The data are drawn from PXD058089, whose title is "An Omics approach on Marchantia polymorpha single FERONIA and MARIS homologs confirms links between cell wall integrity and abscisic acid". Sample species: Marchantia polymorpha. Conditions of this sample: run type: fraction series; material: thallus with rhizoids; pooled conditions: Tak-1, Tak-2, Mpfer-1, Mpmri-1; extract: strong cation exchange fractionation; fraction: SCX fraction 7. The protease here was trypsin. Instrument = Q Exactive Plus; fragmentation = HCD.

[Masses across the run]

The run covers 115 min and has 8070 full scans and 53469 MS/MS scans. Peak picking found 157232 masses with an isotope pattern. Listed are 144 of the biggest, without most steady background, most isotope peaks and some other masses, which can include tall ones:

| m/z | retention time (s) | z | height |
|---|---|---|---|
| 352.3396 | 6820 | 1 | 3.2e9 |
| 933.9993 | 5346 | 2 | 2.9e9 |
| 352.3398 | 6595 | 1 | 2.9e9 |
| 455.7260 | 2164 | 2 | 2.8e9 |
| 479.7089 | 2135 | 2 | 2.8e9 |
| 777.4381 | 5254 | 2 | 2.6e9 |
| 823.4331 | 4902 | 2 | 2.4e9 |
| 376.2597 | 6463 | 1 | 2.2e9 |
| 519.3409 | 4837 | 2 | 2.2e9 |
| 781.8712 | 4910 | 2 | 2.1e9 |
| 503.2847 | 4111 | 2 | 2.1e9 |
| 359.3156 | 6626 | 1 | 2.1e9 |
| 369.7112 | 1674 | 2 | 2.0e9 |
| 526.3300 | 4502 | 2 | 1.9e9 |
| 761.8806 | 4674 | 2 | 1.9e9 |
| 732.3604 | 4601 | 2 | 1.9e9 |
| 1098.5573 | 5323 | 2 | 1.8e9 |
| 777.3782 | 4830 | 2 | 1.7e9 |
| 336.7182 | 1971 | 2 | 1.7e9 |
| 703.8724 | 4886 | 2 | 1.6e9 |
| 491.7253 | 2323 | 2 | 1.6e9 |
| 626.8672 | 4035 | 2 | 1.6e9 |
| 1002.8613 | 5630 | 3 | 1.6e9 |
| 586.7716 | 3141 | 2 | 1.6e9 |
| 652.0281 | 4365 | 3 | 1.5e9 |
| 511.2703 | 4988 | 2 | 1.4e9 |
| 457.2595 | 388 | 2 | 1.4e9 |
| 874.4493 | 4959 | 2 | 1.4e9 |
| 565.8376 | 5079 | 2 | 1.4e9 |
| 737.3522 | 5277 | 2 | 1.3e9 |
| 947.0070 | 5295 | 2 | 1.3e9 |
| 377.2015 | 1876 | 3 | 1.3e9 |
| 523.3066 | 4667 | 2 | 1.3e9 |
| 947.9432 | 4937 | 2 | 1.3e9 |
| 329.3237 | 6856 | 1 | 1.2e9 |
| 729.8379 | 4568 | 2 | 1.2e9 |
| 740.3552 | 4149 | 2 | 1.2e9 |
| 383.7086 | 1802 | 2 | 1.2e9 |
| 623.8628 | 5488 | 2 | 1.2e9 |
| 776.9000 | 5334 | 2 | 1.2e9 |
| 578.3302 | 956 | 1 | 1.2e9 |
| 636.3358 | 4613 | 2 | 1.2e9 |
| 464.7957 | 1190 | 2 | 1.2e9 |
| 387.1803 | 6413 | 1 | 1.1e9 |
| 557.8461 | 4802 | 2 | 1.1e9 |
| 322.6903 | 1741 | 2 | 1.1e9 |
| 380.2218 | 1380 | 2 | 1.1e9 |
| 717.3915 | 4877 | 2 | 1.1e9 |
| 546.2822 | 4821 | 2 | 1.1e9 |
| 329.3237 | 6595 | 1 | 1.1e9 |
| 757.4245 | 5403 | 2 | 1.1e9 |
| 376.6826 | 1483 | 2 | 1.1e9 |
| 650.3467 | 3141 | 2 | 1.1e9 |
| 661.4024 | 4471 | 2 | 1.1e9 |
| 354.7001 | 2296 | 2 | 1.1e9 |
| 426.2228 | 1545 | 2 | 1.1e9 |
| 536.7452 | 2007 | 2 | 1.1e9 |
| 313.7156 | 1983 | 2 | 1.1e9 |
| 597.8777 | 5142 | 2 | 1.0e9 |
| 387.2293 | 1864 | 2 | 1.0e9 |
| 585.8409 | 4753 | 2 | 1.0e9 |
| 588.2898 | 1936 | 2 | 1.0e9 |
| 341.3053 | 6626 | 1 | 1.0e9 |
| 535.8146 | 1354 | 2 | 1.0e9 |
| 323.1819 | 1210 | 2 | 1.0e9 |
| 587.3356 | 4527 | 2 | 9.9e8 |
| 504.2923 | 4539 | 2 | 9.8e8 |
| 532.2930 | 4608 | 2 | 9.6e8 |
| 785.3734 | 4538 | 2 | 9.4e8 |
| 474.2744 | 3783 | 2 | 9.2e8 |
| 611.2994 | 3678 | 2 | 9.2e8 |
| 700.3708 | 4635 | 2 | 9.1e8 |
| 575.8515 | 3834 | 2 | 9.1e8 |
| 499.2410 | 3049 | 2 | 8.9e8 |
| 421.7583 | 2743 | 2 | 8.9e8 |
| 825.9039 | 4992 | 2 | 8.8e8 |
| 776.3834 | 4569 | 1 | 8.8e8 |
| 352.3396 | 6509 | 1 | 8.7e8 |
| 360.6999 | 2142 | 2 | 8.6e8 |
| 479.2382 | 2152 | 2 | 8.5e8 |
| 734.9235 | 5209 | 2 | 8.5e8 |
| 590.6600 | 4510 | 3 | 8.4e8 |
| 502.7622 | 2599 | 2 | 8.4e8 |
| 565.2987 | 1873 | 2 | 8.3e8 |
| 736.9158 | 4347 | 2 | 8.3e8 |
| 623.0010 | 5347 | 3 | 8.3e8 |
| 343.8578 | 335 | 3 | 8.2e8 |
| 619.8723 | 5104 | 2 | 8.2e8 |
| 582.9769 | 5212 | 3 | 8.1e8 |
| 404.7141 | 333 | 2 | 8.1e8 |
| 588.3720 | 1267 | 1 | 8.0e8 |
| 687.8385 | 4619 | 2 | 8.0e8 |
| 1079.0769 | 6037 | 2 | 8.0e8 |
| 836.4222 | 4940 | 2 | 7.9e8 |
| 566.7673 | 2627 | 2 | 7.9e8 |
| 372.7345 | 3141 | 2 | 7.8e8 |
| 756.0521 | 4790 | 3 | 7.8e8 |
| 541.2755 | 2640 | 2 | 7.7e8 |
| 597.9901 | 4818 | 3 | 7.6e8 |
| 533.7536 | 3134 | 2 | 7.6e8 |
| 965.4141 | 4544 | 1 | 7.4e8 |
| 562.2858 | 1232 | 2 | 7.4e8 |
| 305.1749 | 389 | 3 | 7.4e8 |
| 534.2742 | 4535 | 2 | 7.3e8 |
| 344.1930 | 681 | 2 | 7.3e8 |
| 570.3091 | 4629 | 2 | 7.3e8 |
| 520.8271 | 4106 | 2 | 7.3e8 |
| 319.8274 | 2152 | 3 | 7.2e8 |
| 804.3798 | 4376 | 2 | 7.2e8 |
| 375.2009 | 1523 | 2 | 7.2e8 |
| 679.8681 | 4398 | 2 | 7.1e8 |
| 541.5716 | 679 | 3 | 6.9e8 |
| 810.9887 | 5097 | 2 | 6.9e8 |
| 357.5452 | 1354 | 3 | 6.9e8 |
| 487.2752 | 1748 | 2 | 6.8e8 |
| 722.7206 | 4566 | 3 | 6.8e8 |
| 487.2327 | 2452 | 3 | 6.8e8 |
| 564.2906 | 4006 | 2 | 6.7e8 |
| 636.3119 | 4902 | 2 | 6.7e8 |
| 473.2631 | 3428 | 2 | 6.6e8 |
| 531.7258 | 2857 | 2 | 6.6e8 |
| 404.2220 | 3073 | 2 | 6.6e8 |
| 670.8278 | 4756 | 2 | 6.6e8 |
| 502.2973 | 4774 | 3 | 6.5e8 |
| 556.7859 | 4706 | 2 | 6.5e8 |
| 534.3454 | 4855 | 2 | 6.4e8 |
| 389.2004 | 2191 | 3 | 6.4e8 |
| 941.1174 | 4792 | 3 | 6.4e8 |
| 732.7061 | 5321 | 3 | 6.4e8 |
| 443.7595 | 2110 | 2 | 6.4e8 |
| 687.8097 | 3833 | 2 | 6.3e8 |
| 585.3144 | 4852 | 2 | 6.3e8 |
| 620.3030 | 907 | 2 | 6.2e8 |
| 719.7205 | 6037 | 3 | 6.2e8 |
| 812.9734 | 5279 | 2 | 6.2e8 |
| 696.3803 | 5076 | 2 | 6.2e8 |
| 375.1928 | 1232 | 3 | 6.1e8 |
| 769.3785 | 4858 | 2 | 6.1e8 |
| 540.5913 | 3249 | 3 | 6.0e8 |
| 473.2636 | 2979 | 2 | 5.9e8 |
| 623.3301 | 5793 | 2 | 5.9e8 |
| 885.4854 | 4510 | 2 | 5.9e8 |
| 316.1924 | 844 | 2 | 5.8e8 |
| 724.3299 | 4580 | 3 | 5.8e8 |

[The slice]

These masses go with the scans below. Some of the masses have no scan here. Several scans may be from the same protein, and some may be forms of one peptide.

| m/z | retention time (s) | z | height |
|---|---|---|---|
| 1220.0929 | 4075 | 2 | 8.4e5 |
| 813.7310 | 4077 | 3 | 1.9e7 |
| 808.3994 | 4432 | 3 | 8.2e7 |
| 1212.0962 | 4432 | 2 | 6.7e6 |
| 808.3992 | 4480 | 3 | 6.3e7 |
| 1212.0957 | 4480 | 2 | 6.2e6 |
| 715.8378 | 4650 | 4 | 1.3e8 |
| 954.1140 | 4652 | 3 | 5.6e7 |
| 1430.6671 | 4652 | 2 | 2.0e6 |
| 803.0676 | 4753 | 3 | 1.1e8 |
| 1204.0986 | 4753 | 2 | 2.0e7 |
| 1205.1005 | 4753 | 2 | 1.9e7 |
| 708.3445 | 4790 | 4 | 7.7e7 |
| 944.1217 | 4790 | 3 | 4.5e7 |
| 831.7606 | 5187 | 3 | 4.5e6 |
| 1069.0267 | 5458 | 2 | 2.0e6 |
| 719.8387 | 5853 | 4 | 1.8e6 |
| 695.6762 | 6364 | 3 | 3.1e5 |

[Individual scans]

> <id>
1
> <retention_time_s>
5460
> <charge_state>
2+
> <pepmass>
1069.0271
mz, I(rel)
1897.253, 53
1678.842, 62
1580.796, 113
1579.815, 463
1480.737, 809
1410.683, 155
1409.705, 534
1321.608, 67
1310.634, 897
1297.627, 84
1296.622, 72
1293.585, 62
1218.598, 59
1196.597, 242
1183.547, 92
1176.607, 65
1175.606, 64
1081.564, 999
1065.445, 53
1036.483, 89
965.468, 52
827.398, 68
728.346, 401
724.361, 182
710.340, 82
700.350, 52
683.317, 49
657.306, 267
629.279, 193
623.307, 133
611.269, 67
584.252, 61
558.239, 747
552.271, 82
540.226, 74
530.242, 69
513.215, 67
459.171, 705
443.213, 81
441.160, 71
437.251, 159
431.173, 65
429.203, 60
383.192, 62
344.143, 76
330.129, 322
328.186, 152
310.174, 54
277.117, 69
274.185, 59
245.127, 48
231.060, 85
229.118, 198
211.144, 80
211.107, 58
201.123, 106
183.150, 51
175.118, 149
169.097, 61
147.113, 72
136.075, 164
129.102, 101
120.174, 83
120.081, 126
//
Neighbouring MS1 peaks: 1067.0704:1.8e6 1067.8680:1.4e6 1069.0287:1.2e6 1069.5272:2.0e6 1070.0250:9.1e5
Fragment assignments:
* 175.118 = y1 +R
* 274.185 = y2 +V
* 437.251 = y3 +Y
* 552.271 = y4 +D
* 623.307 = y5 +A
* 724.361 = y6 +T
* 1081.564 = y9 +PFL
* 1196.597 = y10 +D
* 1310.634 = y11 +N
* 1409.705 = y12 +V
* 1480.737 = y13 +A
* 1579.815 = y14 +V
* 231.060 = b2 +DD
* 330.129 = b3 +V
* 459.171 = b4 +E
* 558.239 = b5 +V
* 657.306 = b6 +V
* 728.346 = b7 +A
* 441.160 = b4-H2O
* 540.226 = b5-H2O
* 710.340 = b7-H2O
* 431.173 = a4
* 530.242 = a5
* 700.350 = a7
* 201.123 = int(VE-CO)
* 211.107 = int(VE-H2O)
* 229.118 = int(VE)
* 245.127 = int(PF)
* 310.174 = int(VEV-H2O)
* 328.186 = int(VEV)
* 344.143 = int(DVE)
* 443.213 = int(DVEV)
* 120.081 = immonium F
* 136.075 = immonium Y
Best hit: DDVEVVAVNDPFLTADYVR (very strong)

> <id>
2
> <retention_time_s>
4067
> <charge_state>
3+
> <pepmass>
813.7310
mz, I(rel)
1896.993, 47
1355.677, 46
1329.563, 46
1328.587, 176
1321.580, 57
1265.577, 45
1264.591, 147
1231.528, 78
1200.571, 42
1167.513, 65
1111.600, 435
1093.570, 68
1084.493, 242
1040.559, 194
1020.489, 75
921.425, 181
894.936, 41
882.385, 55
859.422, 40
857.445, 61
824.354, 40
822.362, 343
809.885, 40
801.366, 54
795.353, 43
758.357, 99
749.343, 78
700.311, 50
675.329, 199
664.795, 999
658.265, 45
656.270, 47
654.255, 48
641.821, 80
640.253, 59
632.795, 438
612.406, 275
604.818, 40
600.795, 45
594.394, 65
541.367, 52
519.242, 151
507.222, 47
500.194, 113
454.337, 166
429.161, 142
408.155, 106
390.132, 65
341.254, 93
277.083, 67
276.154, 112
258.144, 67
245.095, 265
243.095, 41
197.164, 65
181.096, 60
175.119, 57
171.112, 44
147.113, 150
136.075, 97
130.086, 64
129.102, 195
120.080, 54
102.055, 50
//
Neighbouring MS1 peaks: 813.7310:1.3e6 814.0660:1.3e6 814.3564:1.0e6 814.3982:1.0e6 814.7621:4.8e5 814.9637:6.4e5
Fragment assignments:
* 147.113 = y1 +K
* 276.154 = y2 +E
* 519.242 = y4 +NE
* 675.329 = y6 +GV
* 822.362 = y7 +M(ox)
* 921.425 = y8 +V
* 1084.493 = y9 +Y
* 1231.528 = y10 +M(ox)
* 1328.587 = y11 +P
* 664.795 = y11++
* 700.311 = y12++ +A
* 341.254 = b3 +KVI
* 454.337 = b4 +I
* 541.367 = b5 +S
* 612.406 = b6 +A
* 1040.559 = b10
* 1111.600 = b11 +A
* 604.818 = b12++ +P
* 1355.677 = b13 +M(ox)
* 129.102 = y1-H2O
* 130.086 = y1-NH3
* 258.144 = y2-H2O
* 1264.591 = y11-CH4SO
* 632.795 = y11-CH4SO++
* 594.394 = b6-H2O
* 1093.570 = b11-H2O
* 245.095 = int(PM(ox))
* 408.155 = int(PM(ox)Y)
* 429.161 = int(PSED)
* 500.194 = int(PSEDA)
* 507.222 = int(PM(ox)YV)
* 102.055 = immonium E
* 136.075 = immonium Y
Best hit: KVIISAPSEDAPM(ox)YVM(ox)GVNEEK (very strong)

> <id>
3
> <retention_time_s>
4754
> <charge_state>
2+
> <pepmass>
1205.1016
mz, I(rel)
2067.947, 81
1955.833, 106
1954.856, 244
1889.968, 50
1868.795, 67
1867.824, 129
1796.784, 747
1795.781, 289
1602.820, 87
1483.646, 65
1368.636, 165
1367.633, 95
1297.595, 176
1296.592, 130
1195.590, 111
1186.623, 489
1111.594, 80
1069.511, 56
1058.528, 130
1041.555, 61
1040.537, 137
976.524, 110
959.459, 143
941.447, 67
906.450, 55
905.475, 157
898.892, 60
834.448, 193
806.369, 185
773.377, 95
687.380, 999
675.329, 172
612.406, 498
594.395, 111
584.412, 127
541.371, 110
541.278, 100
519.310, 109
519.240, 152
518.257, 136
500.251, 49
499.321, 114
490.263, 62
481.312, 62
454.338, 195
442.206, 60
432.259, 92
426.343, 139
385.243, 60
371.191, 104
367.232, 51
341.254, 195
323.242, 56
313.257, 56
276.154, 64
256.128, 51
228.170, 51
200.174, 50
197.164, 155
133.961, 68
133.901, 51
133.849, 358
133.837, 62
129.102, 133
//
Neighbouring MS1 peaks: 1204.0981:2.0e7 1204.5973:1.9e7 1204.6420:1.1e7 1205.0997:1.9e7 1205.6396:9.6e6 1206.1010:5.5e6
Fragment assignments:
* 276.154 = y2 +EK
* 519.240 = y4 +NE
* 675.329 = y6 +GV
* 806.369 = y7 +M
* 1296.592 = y11
* 1367.633 = y12 +A
* 1795.781 = y16
* 228.170 = b2 +KV
* 341.254 = b3 +I
* 454.338 = b4 +I
* 541.371 = b5 +S
* 612.406 = b6 +A
* 1111.594 = b11
* 129.102 = y1-H2O
* 323.242 = b3-H2O
* 594.395 = b6-H2O
* 200.174 = a2
* 313.257 = a3
* 426.343 = a4
* 584.412 = a6
* 1195.590 = precursor-NH3++
* 256.128 = int(SAP)
* 385.243 = int(IISA)
* 1297.595 = y11 iso1
* 1368.636 = y12 iso1
* 1796.784 = y16 iso1
Best hit: KVIISAPSEDAPMYVMGVNEEK picked at isotope +2 (very strong)

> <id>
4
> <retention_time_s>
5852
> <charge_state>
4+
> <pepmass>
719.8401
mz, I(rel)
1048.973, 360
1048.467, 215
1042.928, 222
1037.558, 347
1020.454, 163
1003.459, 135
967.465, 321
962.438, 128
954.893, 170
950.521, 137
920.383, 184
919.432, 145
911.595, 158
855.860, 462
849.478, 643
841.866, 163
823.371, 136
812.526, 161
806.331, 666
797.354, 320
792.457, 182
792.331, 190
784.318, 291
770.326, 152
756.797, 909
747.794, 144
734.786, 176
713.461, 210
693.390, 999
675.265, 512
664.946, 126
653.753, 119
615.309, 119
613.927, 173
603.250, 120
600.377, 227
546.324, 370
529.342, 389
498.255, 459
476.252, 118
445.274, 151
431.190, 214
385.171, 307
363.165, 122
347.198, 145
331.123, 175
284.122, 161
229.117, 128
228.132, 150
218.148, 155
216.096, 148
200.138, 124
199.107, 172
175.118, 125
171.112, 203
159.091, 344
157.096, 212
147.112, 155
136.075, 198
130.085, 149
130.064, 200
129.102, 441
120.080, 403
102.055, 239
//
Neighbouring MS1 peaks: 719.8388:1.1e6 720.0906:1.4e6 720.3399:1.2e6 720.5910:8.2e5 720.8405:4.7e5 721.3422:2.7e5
Fragment assignments:
* 147.112 = y1 +K
* 218.148 = y2 +A
* 445.274 = y4 +NI
* 546.324 = y5 +T
* 693.390 = y6 +F
* 347.198 = y6++
* 792.457 = y7 +V
* 849.478 = y8 +G
* 950.521 = y9 +T
* 1037.558 = y10 +S
* 1048.467 = y20++
* 199.107 = b2 +TP
* 385.171 = b4 +AD
* 498.255 = b5 +I
* 129.102 = y1-H2O
* 130.085 = y1-NH3
* 200.138 = y2-H2O
* 171.112 = a2
* 284.122 = int(PAD)
* 363.165 = int(FTN)
* 102.055 = immonium E
* 120.080 = immonium F
* 136.075 = immonium Y
* 159.091 = immonium W
* 1048.973 = y20++ iso1
Best hit: TPADIPWGDSGVDYVVESTGVFTNIAK plus a potassium ion in place of a proton (+37.956 Da), site not determined (strong)

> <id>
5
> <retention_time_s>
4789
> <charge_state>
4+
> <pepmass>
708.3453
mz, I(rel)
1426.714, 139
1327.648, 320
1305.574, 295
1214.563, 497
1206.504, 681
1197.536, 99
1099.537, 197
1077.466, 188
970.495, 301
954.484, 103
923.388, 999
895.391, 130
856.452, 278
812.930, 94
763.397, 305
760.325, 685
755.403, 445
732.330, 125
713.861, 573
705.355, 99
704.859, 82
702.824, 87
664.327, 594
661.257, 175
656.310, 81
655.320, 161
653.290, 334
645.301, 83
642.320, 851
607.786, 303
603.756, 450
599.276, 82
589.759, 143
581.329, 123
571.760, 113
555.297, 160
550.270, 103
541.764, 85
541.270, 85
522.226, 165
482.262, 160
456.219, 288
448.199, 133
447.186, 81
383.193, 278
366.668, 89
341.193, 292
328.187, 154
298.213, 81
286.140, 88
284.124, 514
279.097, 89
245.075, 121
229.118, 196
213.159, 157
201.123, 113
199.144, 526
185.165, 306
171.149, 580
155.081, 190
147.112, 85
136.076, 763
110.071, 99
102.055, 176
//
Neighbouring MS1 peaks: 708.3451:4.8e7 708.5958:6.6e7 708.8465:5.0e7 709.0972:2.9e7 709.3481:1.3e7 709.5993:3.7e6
Fragment assignments:
* 147.112 = y1 +K
* 341.193 = y3 +GH
* 456.219 = y4 +D
* 642.320 = y6 +SV
* 755.403 = y7 +L
* 856.452 = y8 +T
* 970.495 = y9 +N
* 1099.537 = y10 +E
* 550.270 = y10++
* 1214.563 = y11 +D
* 607.786 = y11++
* 1327.648 = y12 +L
* 664.327 = y12++
* 1426.714 = y13 +V
* 713.861 = y13++
* 763.397 = y14++ +V
* 812.930 = y15++ +V
* 954.484 = y18++ +PGE
* 279.097 = b2 +YD
* 661.257 = b6
* 760.325 = b7 +V
* 923.388 = b8 +Y
* 1077.466 = b10 +PG
* 1206.504 = b11 +E
* 603.756 = b11++
* 1305.574 = b12 +V
* 653.290 = b12++
* 702.824 = b13++ +V
* 541.270 = y10-H2O++
* 1197.536 = y11-NH3
* 599.276 = y11-NH3++
* 655.320 = y12-H2O++
* 704.859 = y13-H2O++
* 705.355 = y13-NH3++
* 732.330 = a7
* 895.391 = a8
* 155.081 = int(PG)
* 171.149 = int(VV-CO)
* 185.165 = int(VL-CO)
* 199.144 = int(VV)
* 201.123 = int(LS)
* 213.159 = int(VL)
* 229.118 = int(EV)
* 245.075 = int(DE)
* 284.124 = int(PGE)
* 286.140 = int(GEV)
* 298.213 = int(VVV)
* 328.187 = int(EVV)
* 383.193 = int(PGEV)
* 447.186 = int(YPGE)
* 482.262 = int(PGEVV)
* 581.329 = int(PGEVVV)
* 102.055 = immonium E
* 110.071 = immonium H
* 136.076 = immonium Y
Best hit: YDSTHGVYPGEVVVLDENTLSVDGHK (very strong)

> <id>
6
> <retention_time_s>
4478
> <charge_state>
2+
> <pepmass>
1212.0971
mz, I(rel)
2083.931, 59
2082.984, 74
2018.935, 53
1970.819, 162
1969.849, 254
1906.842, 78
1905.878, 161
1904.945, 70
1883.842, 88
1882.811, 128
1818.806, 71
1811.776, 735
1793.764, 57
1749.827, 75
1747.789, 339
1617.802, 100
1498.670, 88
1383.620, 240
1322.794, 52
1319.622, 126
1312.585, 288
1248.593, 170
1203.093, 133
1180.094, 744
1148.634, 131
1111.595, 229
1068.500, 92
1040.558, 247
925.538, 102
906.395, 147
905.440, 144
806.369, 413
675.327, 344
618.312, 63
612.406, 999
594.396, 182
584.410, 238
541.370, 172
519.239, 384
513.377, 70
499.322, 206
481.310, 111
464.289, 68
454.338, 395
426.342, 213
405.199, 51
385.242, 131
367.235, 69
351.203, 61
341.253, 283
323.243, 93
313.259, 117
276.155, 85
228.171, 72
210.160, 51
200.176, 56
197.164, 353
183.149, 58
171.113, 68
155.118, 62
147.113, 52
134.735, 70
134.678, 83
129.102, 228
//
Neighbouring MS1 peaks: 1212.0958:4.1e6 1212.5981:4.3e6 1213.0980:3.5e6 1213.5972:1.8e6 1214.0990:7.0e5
Relative to scan 2, this peptide measures about 15.99 Da lighter. Recurring here: scan 2's b5, b6, b10, b11, y1, y2, y4 and y6. Moved by the same mass: scan 2's y7 to 806.369, y8 to 905.440, y9 to 1068.500, y11 to 1312.585.
Fragment assignments:
* 147.113 = y1 +K
* 276.155 = y2 +E
* 405.199 = y3 +E
* 519.239 = y4 +N
* 618.312 = y5 +V
* 675.327 = y6 +G
* 806.369 = y7 +M
* 905.440 = y8 +V
* 1068.500 = y9 +Y
* 1312.585 = y11 +PM(ox)
* 1383.620 = y12 +A
* 1811.776 = y16
* 906.395 = y16++
* 1882.811 = y17 +A
* 1969.849 = y18 +S
* 228.171 = b2 +KV
* 341.253 = b3 +I
* 454.338 = b4 +I
* 541.370 = b5 +S
* 612.406 = b6 +A
* 925.538 = b9 +PSE
* 1040.558 = b10 +D
* 1111.595 = b11 +A
* 1617.802 = b15
* 1904.945 = b18 +MGV
* 129.102 = y1-H2O
* 1248.593 = y11-CH4SO
* 1319.622 = y12-CH4SO
* 1747.789 = y16-CH4SO
* 1793.764 = y16-H2O
* 1818.806 = y17-CH4SO
* 2018.935 = y19-CH4SO
* 210.160 = b2-H2O
* 323.243 = b3-H2O
* 594.396 = b6-H2O
* 200.176 = a2
* 313.259 = a3
* 426.342 = a4
* 513.377 = a5
* 584.410 = a6
* 1180.094 = precursor-CH4SO++
* 1203.093 = precursor-H2O++
* 385.242 = int(IISA)
Best hit: KVIISAPSEDAPM(ox)YVMGVNEEK (very strong)

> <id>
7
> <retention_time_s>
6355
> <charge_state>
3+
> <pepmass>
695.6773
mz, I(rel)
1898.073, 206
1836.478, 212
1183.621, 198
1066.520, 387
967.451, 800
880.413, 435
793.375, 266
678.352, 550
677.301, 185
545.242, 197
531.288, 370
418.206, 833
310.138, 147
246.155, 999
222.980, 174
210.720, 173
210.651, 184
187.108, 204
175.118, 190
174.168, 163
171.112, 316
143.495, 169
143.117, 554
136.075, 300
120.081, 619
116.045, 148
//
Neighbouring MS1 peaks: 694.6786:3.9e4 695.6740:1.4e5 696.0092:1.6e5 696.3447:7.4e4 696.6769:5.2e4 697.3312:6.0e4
Fragment assignments:
* 175.118 = y1 +R
* 246.155 = y2 +A
* 418.206 = y4 +GD
* 531.288 = y5 +I
* 678.352 = y6 +F
* 793.375 = y7 +D
* 880.413 = y8 +S
* 967.451 = y9 +S
* 1066.520 = y10 +V
* 171.112 = b2 +GI
* 143.117 = a2
* 187.108 = int(VS)
* 120.081 = immonium F
* 136.075 = immonium Y
Best hit: GILGYTEDAVVSSDFIGDAR (very strong)

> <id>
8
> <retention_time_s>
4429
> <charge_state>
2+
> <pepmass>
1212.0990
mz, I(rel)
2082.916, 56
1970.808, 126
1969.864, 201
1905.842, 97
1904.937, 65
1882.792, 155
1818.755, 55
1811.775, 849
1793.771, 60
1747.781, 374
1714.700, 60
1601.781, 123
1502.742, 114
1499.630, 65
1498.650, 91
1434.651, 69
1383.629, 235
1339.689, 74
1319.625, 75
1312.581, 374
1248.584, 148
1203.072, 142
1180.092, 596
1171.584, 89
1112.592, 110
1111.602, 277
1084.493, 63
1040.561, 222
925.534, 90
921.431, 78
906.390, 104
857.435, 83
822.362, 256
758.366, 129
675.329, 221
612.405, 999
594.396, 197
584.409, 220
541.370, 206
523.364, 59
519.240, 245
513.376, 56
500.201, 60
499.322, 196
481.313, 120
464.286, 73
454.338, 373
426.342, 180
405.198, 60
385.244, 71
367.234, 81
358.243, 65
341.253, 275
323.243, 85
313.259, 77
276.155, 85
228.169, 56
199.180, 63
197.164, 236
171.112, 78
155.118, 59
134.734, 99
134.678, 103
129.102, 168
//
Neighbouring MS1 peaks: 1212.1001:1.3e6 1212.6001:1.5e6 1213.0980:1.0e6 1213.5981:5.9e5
The same precursor as scan 6. A modification may sit on another residue here, which would move the fragments between the two sites. Recurring here: that scan's y4, y6, y11, y12, y16, y16++, y17 and y18.
Fragment assignments:
* 276.155 = y2 +EK
* 405.198 = y3 +E
* 519.240 = y4 +N
* 675.329 = y6 +GV
* 822.362 = y7 +M(ox)
* 921.431 = y8 +V
* 1084.493 = y9 +Y
* 1312.581 = y11 +PM
* 1383.629 = y12 +A
* 1498.650 = y13 +D
* 1714.700 = y15 +SE
* 1811.775 = y16 +P
* 906.390 = y16++
* 1882.792 = y17 +A
* 1969.864 = y18 +S
* 2082.916 = y19 +I
* 228.169 = b2 +KV
* 341.253 = b3 +I
* 454.338 = b4 +I
* 541.370 = b5 +S
* 612.405 = b6 +A
* 925.534 = b9 +PSE
* 1040.561 = b10 +D
* 1111.602 = b11 +A
* 1339.689 = b13 +PM
* 1502.742 = b14 +Y
* 1904.937 = b18
* 129.102 = y1-H2O
* 758.366 = y7-CH4SO
* 857.435 = y8-CH4SO
* 1248.584 = y11-CH4SO
* 1319.625 = y12-CH4SO
* 1434.651 = y13-CH4SO
* 1747.781 = y16-CH4SO
* 1793.771 = y16-H2O
* 1905.842 = y18-CH4SO
* 323.243 = b3-H2O
* 523.364 = b5-H2O
* 594.396 = b6-H2O
* 313.259 = a3
* 426.342 = a4
* 513.376 = a5
* 584.409 = a6
* 1180.092 = precursor-CH4SO++
* 1203.072 = precursor-H2O++
* 385.244 = int(IISA)
Best hit: KVIISAPSEDAPMYVM(ox)GVNEEK (very strong)

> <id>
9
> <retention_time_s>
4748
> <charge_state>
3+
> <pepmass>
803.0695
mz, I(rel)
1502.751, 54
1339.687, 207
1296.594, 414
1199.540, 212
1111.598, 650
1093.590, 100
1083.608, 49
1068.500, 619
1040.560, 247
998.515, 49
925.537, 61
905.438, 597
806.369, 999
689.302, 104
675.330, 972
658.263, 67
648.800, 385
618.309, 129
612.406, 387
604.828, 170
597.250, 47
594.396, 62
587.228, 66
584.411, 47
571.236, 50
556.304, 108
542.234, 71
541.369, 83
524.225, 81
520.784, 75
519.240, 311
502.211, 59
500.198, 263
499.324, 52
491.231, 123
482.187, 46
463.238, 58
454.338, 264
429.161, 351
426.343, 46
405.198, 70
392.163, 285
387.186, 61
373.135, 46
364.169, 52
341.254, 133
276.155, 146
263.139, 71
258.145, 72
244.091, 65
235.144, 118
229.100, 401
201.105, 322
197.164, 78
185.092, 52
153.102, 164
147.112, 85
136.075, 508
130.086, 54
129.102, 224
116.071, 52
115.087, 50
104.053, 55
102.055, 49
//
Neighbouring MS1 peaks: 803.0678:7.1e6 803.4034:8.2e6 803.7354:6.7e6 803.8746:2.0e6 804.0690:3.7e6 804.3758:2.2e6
Relative to scan 6, this peptide measures about 15.99 Da lighter. Recurring here: that scan's y2, y3, y4, y5, y6, y7, y8 and y9. Moved by the same mass: scan 6's y11 to 1296.594.
Fragment assignments:
* 147.112 = y1 +K
* 276.155 = y2 +E
* 405.198 = y3 +E
* 519.240 = y4 +N
* 618.309 = y5 +V
* 675.330 = y6 +G
* 806.369 = y7 +M
* 905.438 = y8 +V
* 1068.500 = y9 +Y
* 1199.540 = y10 +M
* 1296.594 = y11 +P
* 648.800 = y11++
* 341.254 = b3 +KVI
* 454.338 = b4 +I
* 541.369 = b5 +S
* 612.406 = b6 +A
* 925.537 = b9 +PSE
* 1040.560 = b10 +D
* 520.784 = b10++
* 1111.598 = b11 +A
* 556.304 = b11++
* 604.828 = b12++ +P
* 1339.687 = b13 +M
* 1502.751 = b14 +Y
* 129.102 = y1-H2O
* 130.086 = y1-NH3
* 258.145 = y2-H2O
* 387.186 = y3-H2O
* 502.211 = y4-NH3
* 594.396 = b6-H2O
* 1093.590 = b11-H2O
* 426.343 = a4
* 584.411 = a6
* 1083.608 = a11
* 185.092 = int(PS)
* 201.105 = int(PM-CO)
* 229.100 = int(PM)
* 235.144 = int(YV-CO)
* 244.091 = int(NE)
* 263.139 = int(YV)
* 373.135 = int(NEE)
* 392.163 = int(PMY)
* 429.161 = int(PSED)
* 491.231 = int(PMYV)
* 500.198 = int(PSEDA)
* 597.250 = int(PSEDAP)
* 102.055 = immonium E
* 104.053 = immonium M
* 136.075 = immonium Y
Best hit: KVIISAPSEDAPMYVMGVNEEK (very strong)

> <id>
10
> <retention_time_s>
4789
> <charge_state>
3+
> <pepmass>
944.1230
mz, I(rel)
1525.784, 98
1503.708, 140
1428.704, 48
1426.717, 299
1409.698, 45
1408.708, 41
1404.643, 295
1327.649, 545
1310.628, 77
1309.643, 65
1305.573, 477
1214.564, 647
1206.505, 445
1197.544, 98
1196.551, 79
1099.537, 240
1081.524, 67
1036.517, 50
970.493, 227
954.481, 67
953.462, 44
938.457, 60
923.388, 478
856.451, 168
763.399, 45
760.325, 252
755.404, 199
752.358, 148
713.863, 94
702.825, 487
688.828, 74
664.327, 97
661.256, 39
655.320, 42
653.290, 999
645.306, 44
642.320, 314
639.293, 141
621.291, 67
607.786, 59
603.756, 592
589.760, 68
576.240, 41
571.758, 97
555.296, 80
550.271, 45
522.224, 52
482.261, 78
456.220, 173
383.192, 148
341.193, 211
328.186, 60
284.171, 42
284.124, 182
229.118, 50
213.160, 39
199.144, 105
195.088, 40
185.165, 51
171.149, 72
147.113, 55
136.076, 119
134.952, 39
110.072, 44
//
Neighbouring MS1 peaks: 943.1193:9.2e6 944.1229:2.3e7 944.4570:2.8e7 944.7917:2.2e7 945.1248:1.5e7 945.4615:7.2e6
The same neutral mass as scan 5, in a different charge state and at about the same time. Recurring here: scan 5's y11, y11++, y12, y12++, y13, y13++, y14++ and y18++.
Fragment assignments:
* 147.113 = y1 +K
* 284.171 = y2 +H
* 341.193 = y3 +G
* 456.220 = y4 +D
* 642.320 = y6 +SV
* 755.404 = y7 +L
* 856.451 = y8 +T
* 970.493 = y9 +N
* 1099.537 = y10 +E
* 550.271 = y10++
* 1214.564 = y11 +D
* 607.786 = y11++
* 1327.649 = y12 +L
* 664.327 = y12++
* 1426.717 = y13 +V
* 713.863 = y13++
* 1525.784 = y14 +V
* 763.399 = y14++
* 954.481 = y18++
* 661.256 = b6
* 760.325 = b7 +V
* 923.388 = b8 +Y
* 1206.505 = b11 +PGE
* 603.756 = b11++
* 1305.573 = b12 +V
* 653.290 = b12++
* 1404.643 = b13 +V
* 702.825 = b13++
* 1503.708 = b14 +V
* 752.358 = b14++
* 953.462 = y9-NH3
* 1081.524 = y10-H2O
* 1196.551 = y11-H2O
* 1197.544 = y11-NH3
* 1309.643 = y12-H2O
* 1310.628 = y12-NH3
* 655.320 = y12-H2O++
* 1408.708 = y13-H2O
* 1409.698 = y13-NH3
* 171.149 = int(VV-CO)
* 185.165 = int(VL-CO)
* 195.088 = int(HG)
* 199.144 = int(VV)
* 213.160 = int(VL)
* 229.118 = int(EV)
* 284.124 = int(PGE)
* 328.186 = int(EVV)
* 383.192 = int(PGEV)
* 482.261 = int(PGEVV)
* 110.072 = immonium H
* 136.076 = immonium Y
Best hit: YDSTHGVYPGEVVVLDENTLSVDGHK (very strong)

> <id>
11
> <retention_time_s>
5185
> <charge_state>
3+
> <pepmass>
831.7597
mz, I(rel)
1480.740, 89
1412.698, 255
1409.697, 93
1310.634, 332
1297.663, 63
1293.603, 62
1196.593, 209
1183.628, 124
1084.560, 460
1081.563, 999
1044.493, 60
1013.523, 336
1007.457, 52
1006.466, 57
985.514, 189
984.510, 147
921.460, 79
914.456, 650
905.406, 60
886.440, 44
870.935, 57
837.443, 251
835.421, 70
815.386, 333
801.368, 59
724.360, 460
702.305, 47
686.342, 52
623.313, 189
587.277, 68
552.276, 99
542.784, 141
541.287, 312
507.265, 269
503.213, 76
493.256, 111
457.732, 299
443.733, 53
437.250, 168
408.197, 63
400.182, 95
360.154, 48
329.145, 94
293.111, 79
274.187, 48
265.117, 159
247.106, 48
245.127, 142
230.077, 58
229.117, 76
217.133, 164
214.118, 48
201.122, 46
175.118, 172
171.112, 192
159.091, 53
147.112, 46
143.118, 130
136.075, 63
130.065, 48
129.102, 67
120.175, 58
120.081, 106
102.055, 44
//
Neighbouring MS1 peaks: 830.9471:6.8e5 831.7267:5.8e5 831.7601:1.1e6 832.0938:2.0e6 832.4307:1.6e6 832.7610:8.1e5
Relative to scan 1, this peptide measures about 356.22 Da heavier. Recurring here: that scan's y4, y5, y6, y9, y10, y11, y12 and y13. Shifted by that mass: scan 1's b2 to 587.277 (b5 here), b3 to 686.342 (b6 here), b4 to 815.386 (b7 here), b5 to 914.456 (b8 here), b6 to 1013.523 (b9 here).
Fragment assignments:
* 175.118 = y1 +R
* 274.187 = y2 +V
* 437.250 = y3 +Y
* 552.276 = y4 +D
* 623.313 = y5 +A
* 724.360 = y6 +T
* 837.443 = y7 +L
* 984.510 = y8 +F
* 1081.563 = y9 +P
* 541.287 = y9++
* 1196.593 = y10 +D
* 1310.634 = y11 +N
* 1409.697 = y12 +V
* 1480.740 = y13 +A
* 201.122 = b2 +LS
* 587.277 = b5 +RDD
* 686.342 = b6 +V
* 815.386 = b7 +E
* 408.197 = b7++
* 914.456 = b8 +V
* 457.732 = b8++
* 1013.523 = b9 +V
* 507.265 = b9++
* 1084.560 = b10 +A
* 542.784 = b10++
* 1183.628 = b11 +V
* 1297.663 = b12 +N
* 1412.698 = b13 +D
* 1293.603 = y11-NH3
* 143.118 = int(VA-CO)
* 171.112 = int(VA)
* 214.118 = int(VN)
* 217.133 = int(PF-CO)
* 229.117 = int(VE)
* 230.077 = int(ND)
* 245.127 = int(PF)
* 329.145 = int(VND)
* 360.154 = int(DPF)
* 400.182 = int(AVND)
* 102.055 = immonium E
* 120.081 = immonium F
* 136.075 = immonium Y
Best hit: LSRDDVEVVAVNDPFLTADYVR (very strong)

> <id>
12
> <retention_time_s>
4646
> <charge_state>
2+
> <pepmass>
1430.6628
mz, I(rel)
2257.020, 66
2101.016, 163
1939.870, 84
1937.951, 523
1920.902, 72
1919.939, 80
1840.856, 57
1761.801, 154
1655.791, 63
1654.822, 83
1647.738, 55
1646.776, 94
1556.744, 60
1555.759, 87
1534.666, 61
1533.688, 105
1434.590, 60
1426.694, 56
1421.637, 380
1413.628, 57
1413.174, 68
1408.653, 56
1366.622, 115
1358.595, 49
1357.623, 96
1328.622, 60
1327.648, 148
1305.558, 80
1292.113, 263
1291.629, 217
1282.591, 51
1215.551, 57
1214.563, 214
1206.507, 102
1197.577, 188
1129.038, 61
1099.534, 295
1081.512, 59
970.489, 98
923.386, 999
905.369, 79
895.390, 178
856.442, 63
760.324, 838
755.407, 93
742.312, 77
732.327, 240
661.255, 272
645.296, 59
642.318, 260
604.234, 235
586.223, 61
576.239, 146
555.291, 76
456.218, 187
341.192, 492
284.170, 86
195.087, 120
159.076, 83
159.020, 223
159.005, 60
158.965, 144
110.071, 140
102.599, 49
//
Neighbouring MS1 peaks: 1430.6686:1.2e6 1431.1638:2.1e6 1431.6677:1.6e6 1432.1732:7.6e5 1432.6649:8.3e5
Fragment assignments:
* 284.170 = y2 +HK
* 341.192 = y3 +G
* 456.218 = y4 +D
* 555.291 = y5 +V
* 642.318 = y6 +S
* 755.407 = y7 +L
* 856.442 = y8 +T
* 970.489 = y9 +N
* 1099.534 = y10 +E
* 1214.563 = y11 +D
* 1327.648 = y12 +I
* 1426.694 = y13 +V
* 1555.759 = y14 +E
* 1654.822 = y15 +V
* 1840.856 = y17 +GE
* 1937.951 = y18 +P
* 2101.016 = y19 +Y
* 1129.038 = y21++ +GV
* 1197.577 = y22++ +H
* 1291.629 = y24++ +ST
* 604.234 = b5
* 661.255 = b6 +G
* 760.324 = b7 +V
* 923.386 = b8 +Y
* 1206.507 = b11 +PGE
* 1305.558 = b12 +V
* 1434.590 = b13 +E
* 1533.688 = b14 +V
* 1646.776 = b15 +I
* 1761.801 = b16 +D
* 1357.623 = b25++
* 1081.512 = y10-H2O
* 1919.939 = y18-H2O
* 1920.902 = y18-NH3
* 1282.591 = y24-H2O++
* 586.223 = b5-H2O
* 742.312 = b7-H2O
* 905.369 = b8-H2O
* 576.239 = a5
* 732.327 = a7
* 895.390 = a8
* 1421.637 = precursor-H2O++
* 195.087 = int(HG)
* 110.071 = immonium H
Best hit: YDSTHGVYPGEVEVIDENTLSVDGHK (very strong)

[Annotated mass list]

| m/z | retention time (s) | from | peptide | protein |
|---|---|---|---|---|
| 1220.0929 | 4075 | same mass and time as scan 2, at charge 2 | KVIISAPSEDAPM(ox)YVM(ox)GVNEEK | Glyceraldehyde-3-phosphate dehydrogenase (A0A176W3A2) |
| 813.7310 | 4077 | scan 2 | KVIISAPSEDAPM(ox)YVM(ox)GVNEEK | Glyceraldehyde-3-phosphate dehydrogenase (A0A176W3A2) |
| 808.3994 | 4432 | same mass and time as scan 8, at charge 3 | KVIISAPSEDAPMYVM(ox)GVNEEK | Glyceraldehyde-3-phosphate dehydrogenase (A0A176W3A2) |
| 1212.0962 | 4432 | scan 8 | KVIISAPSEDAPMYVM(ox)GVNEEK | Glyceraldehyde-3-phosphate dehydrogenase (A0A176W3A2) |
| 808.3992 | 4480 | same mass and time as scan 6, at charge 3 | KVIISAPSEDAPM(ox)YVMGVNEEK | Glyceraldehyde-3-phosphate dehydrogenase (A0A176W3A2) |
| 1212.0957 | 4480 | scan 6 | KVIISAPSEDAPM(ox)YVMGVNEEK | Glyceraldehyde-3-phosphate dehydrogenase (A0A176W3A2) |
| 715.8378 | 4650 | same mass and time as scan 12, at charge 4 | YDSTHGVYPGEVEVIDENTLSVDGHK | a variant or close relative of Glyceraldehyde-3-phosphate dehydrogenase (A0A176W3A2) |
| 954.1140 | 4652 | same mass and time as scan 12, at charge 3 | YDSTHGVYPGEVEVIDENTLSVDGHK | a variant or close relative of Glyceraldehyde-3-phosphate dehydrogenase (A0A176W3A2) |
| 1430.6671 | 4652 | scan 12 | YDSTHGVYPGEVEVIDENTLSVDGHK | a variant or close relative of Glyceraldehyde-3-phosphate dehydrogenase (A0A176W3A2) |
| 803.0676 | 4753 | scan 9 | KVIISAPSEDAPMYVMGVNEEK | Glyceraldehyde-3-phosphate dehydrogenase (A0A176W3A2) |
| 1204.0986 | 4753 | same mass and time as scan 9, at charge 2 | KVIISAPSEDAPMYVMGVNEEK | Glyceraldehyde-3-phosphate dehydrogenase (A0A176W3A2) |
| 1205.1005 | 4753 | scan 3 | KVIISAPSEDAPMYVMGVNEEK picked at isotope +2 | Glyceraldehyde-3-phosphate dehydrogenase (A0A176W3A2) |
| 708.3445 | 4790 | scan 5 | YDSTHGVYPGEVVVLDENTLSVDGHK | Glyceraldehyde-3-phosphate dehydrogenase (A0A176W3A2) |
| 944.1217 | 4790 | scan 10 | YDSTHGVYPGEVVVLDENTLSVDGHK | Glyceraldehyde-3-phosphate dehydrogenase (A0A176W3A2) |
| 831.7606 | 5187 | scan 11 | LSRDDVEVVAVNDPFLTADYVR | a variant or close relative of Glyceraldehyde-3-phosphate dehydrogenase (A0A176W3A2) |
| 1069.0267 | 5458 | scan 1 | DDVEVVAVNDPFLTADYVR | a variant or close relative of Glyceraldehyde-3-phosphate dehydrogenase (A0A176W3A2) |
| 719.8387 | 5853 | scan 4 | TPADIPWGDSGVDYVVESTGVFTNIAK and a potassium ion in place of a proton (+37.956 Da), position not fixed by the fragments | a variant or close relative of Glyceraldehyde-3-phosphate dehydrogenase (A0A176W3A2) |
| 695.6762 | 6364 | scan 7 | GILGYTEDAVVSSDFIGDAR | a variant or close relative of Glyceraldehyde-3-phosphate dehydrogenase (A0A176W3A2) |

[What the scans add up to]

- Scans 1, 2, 3, 4, 5, 6, 7, 8, 9, 10, 11 and 12: 7 peptides of Glyceraldehyde-3-phosphate dehydrogenase (AXG93_4666s1030, A0A176W3A2) or of its close relatives.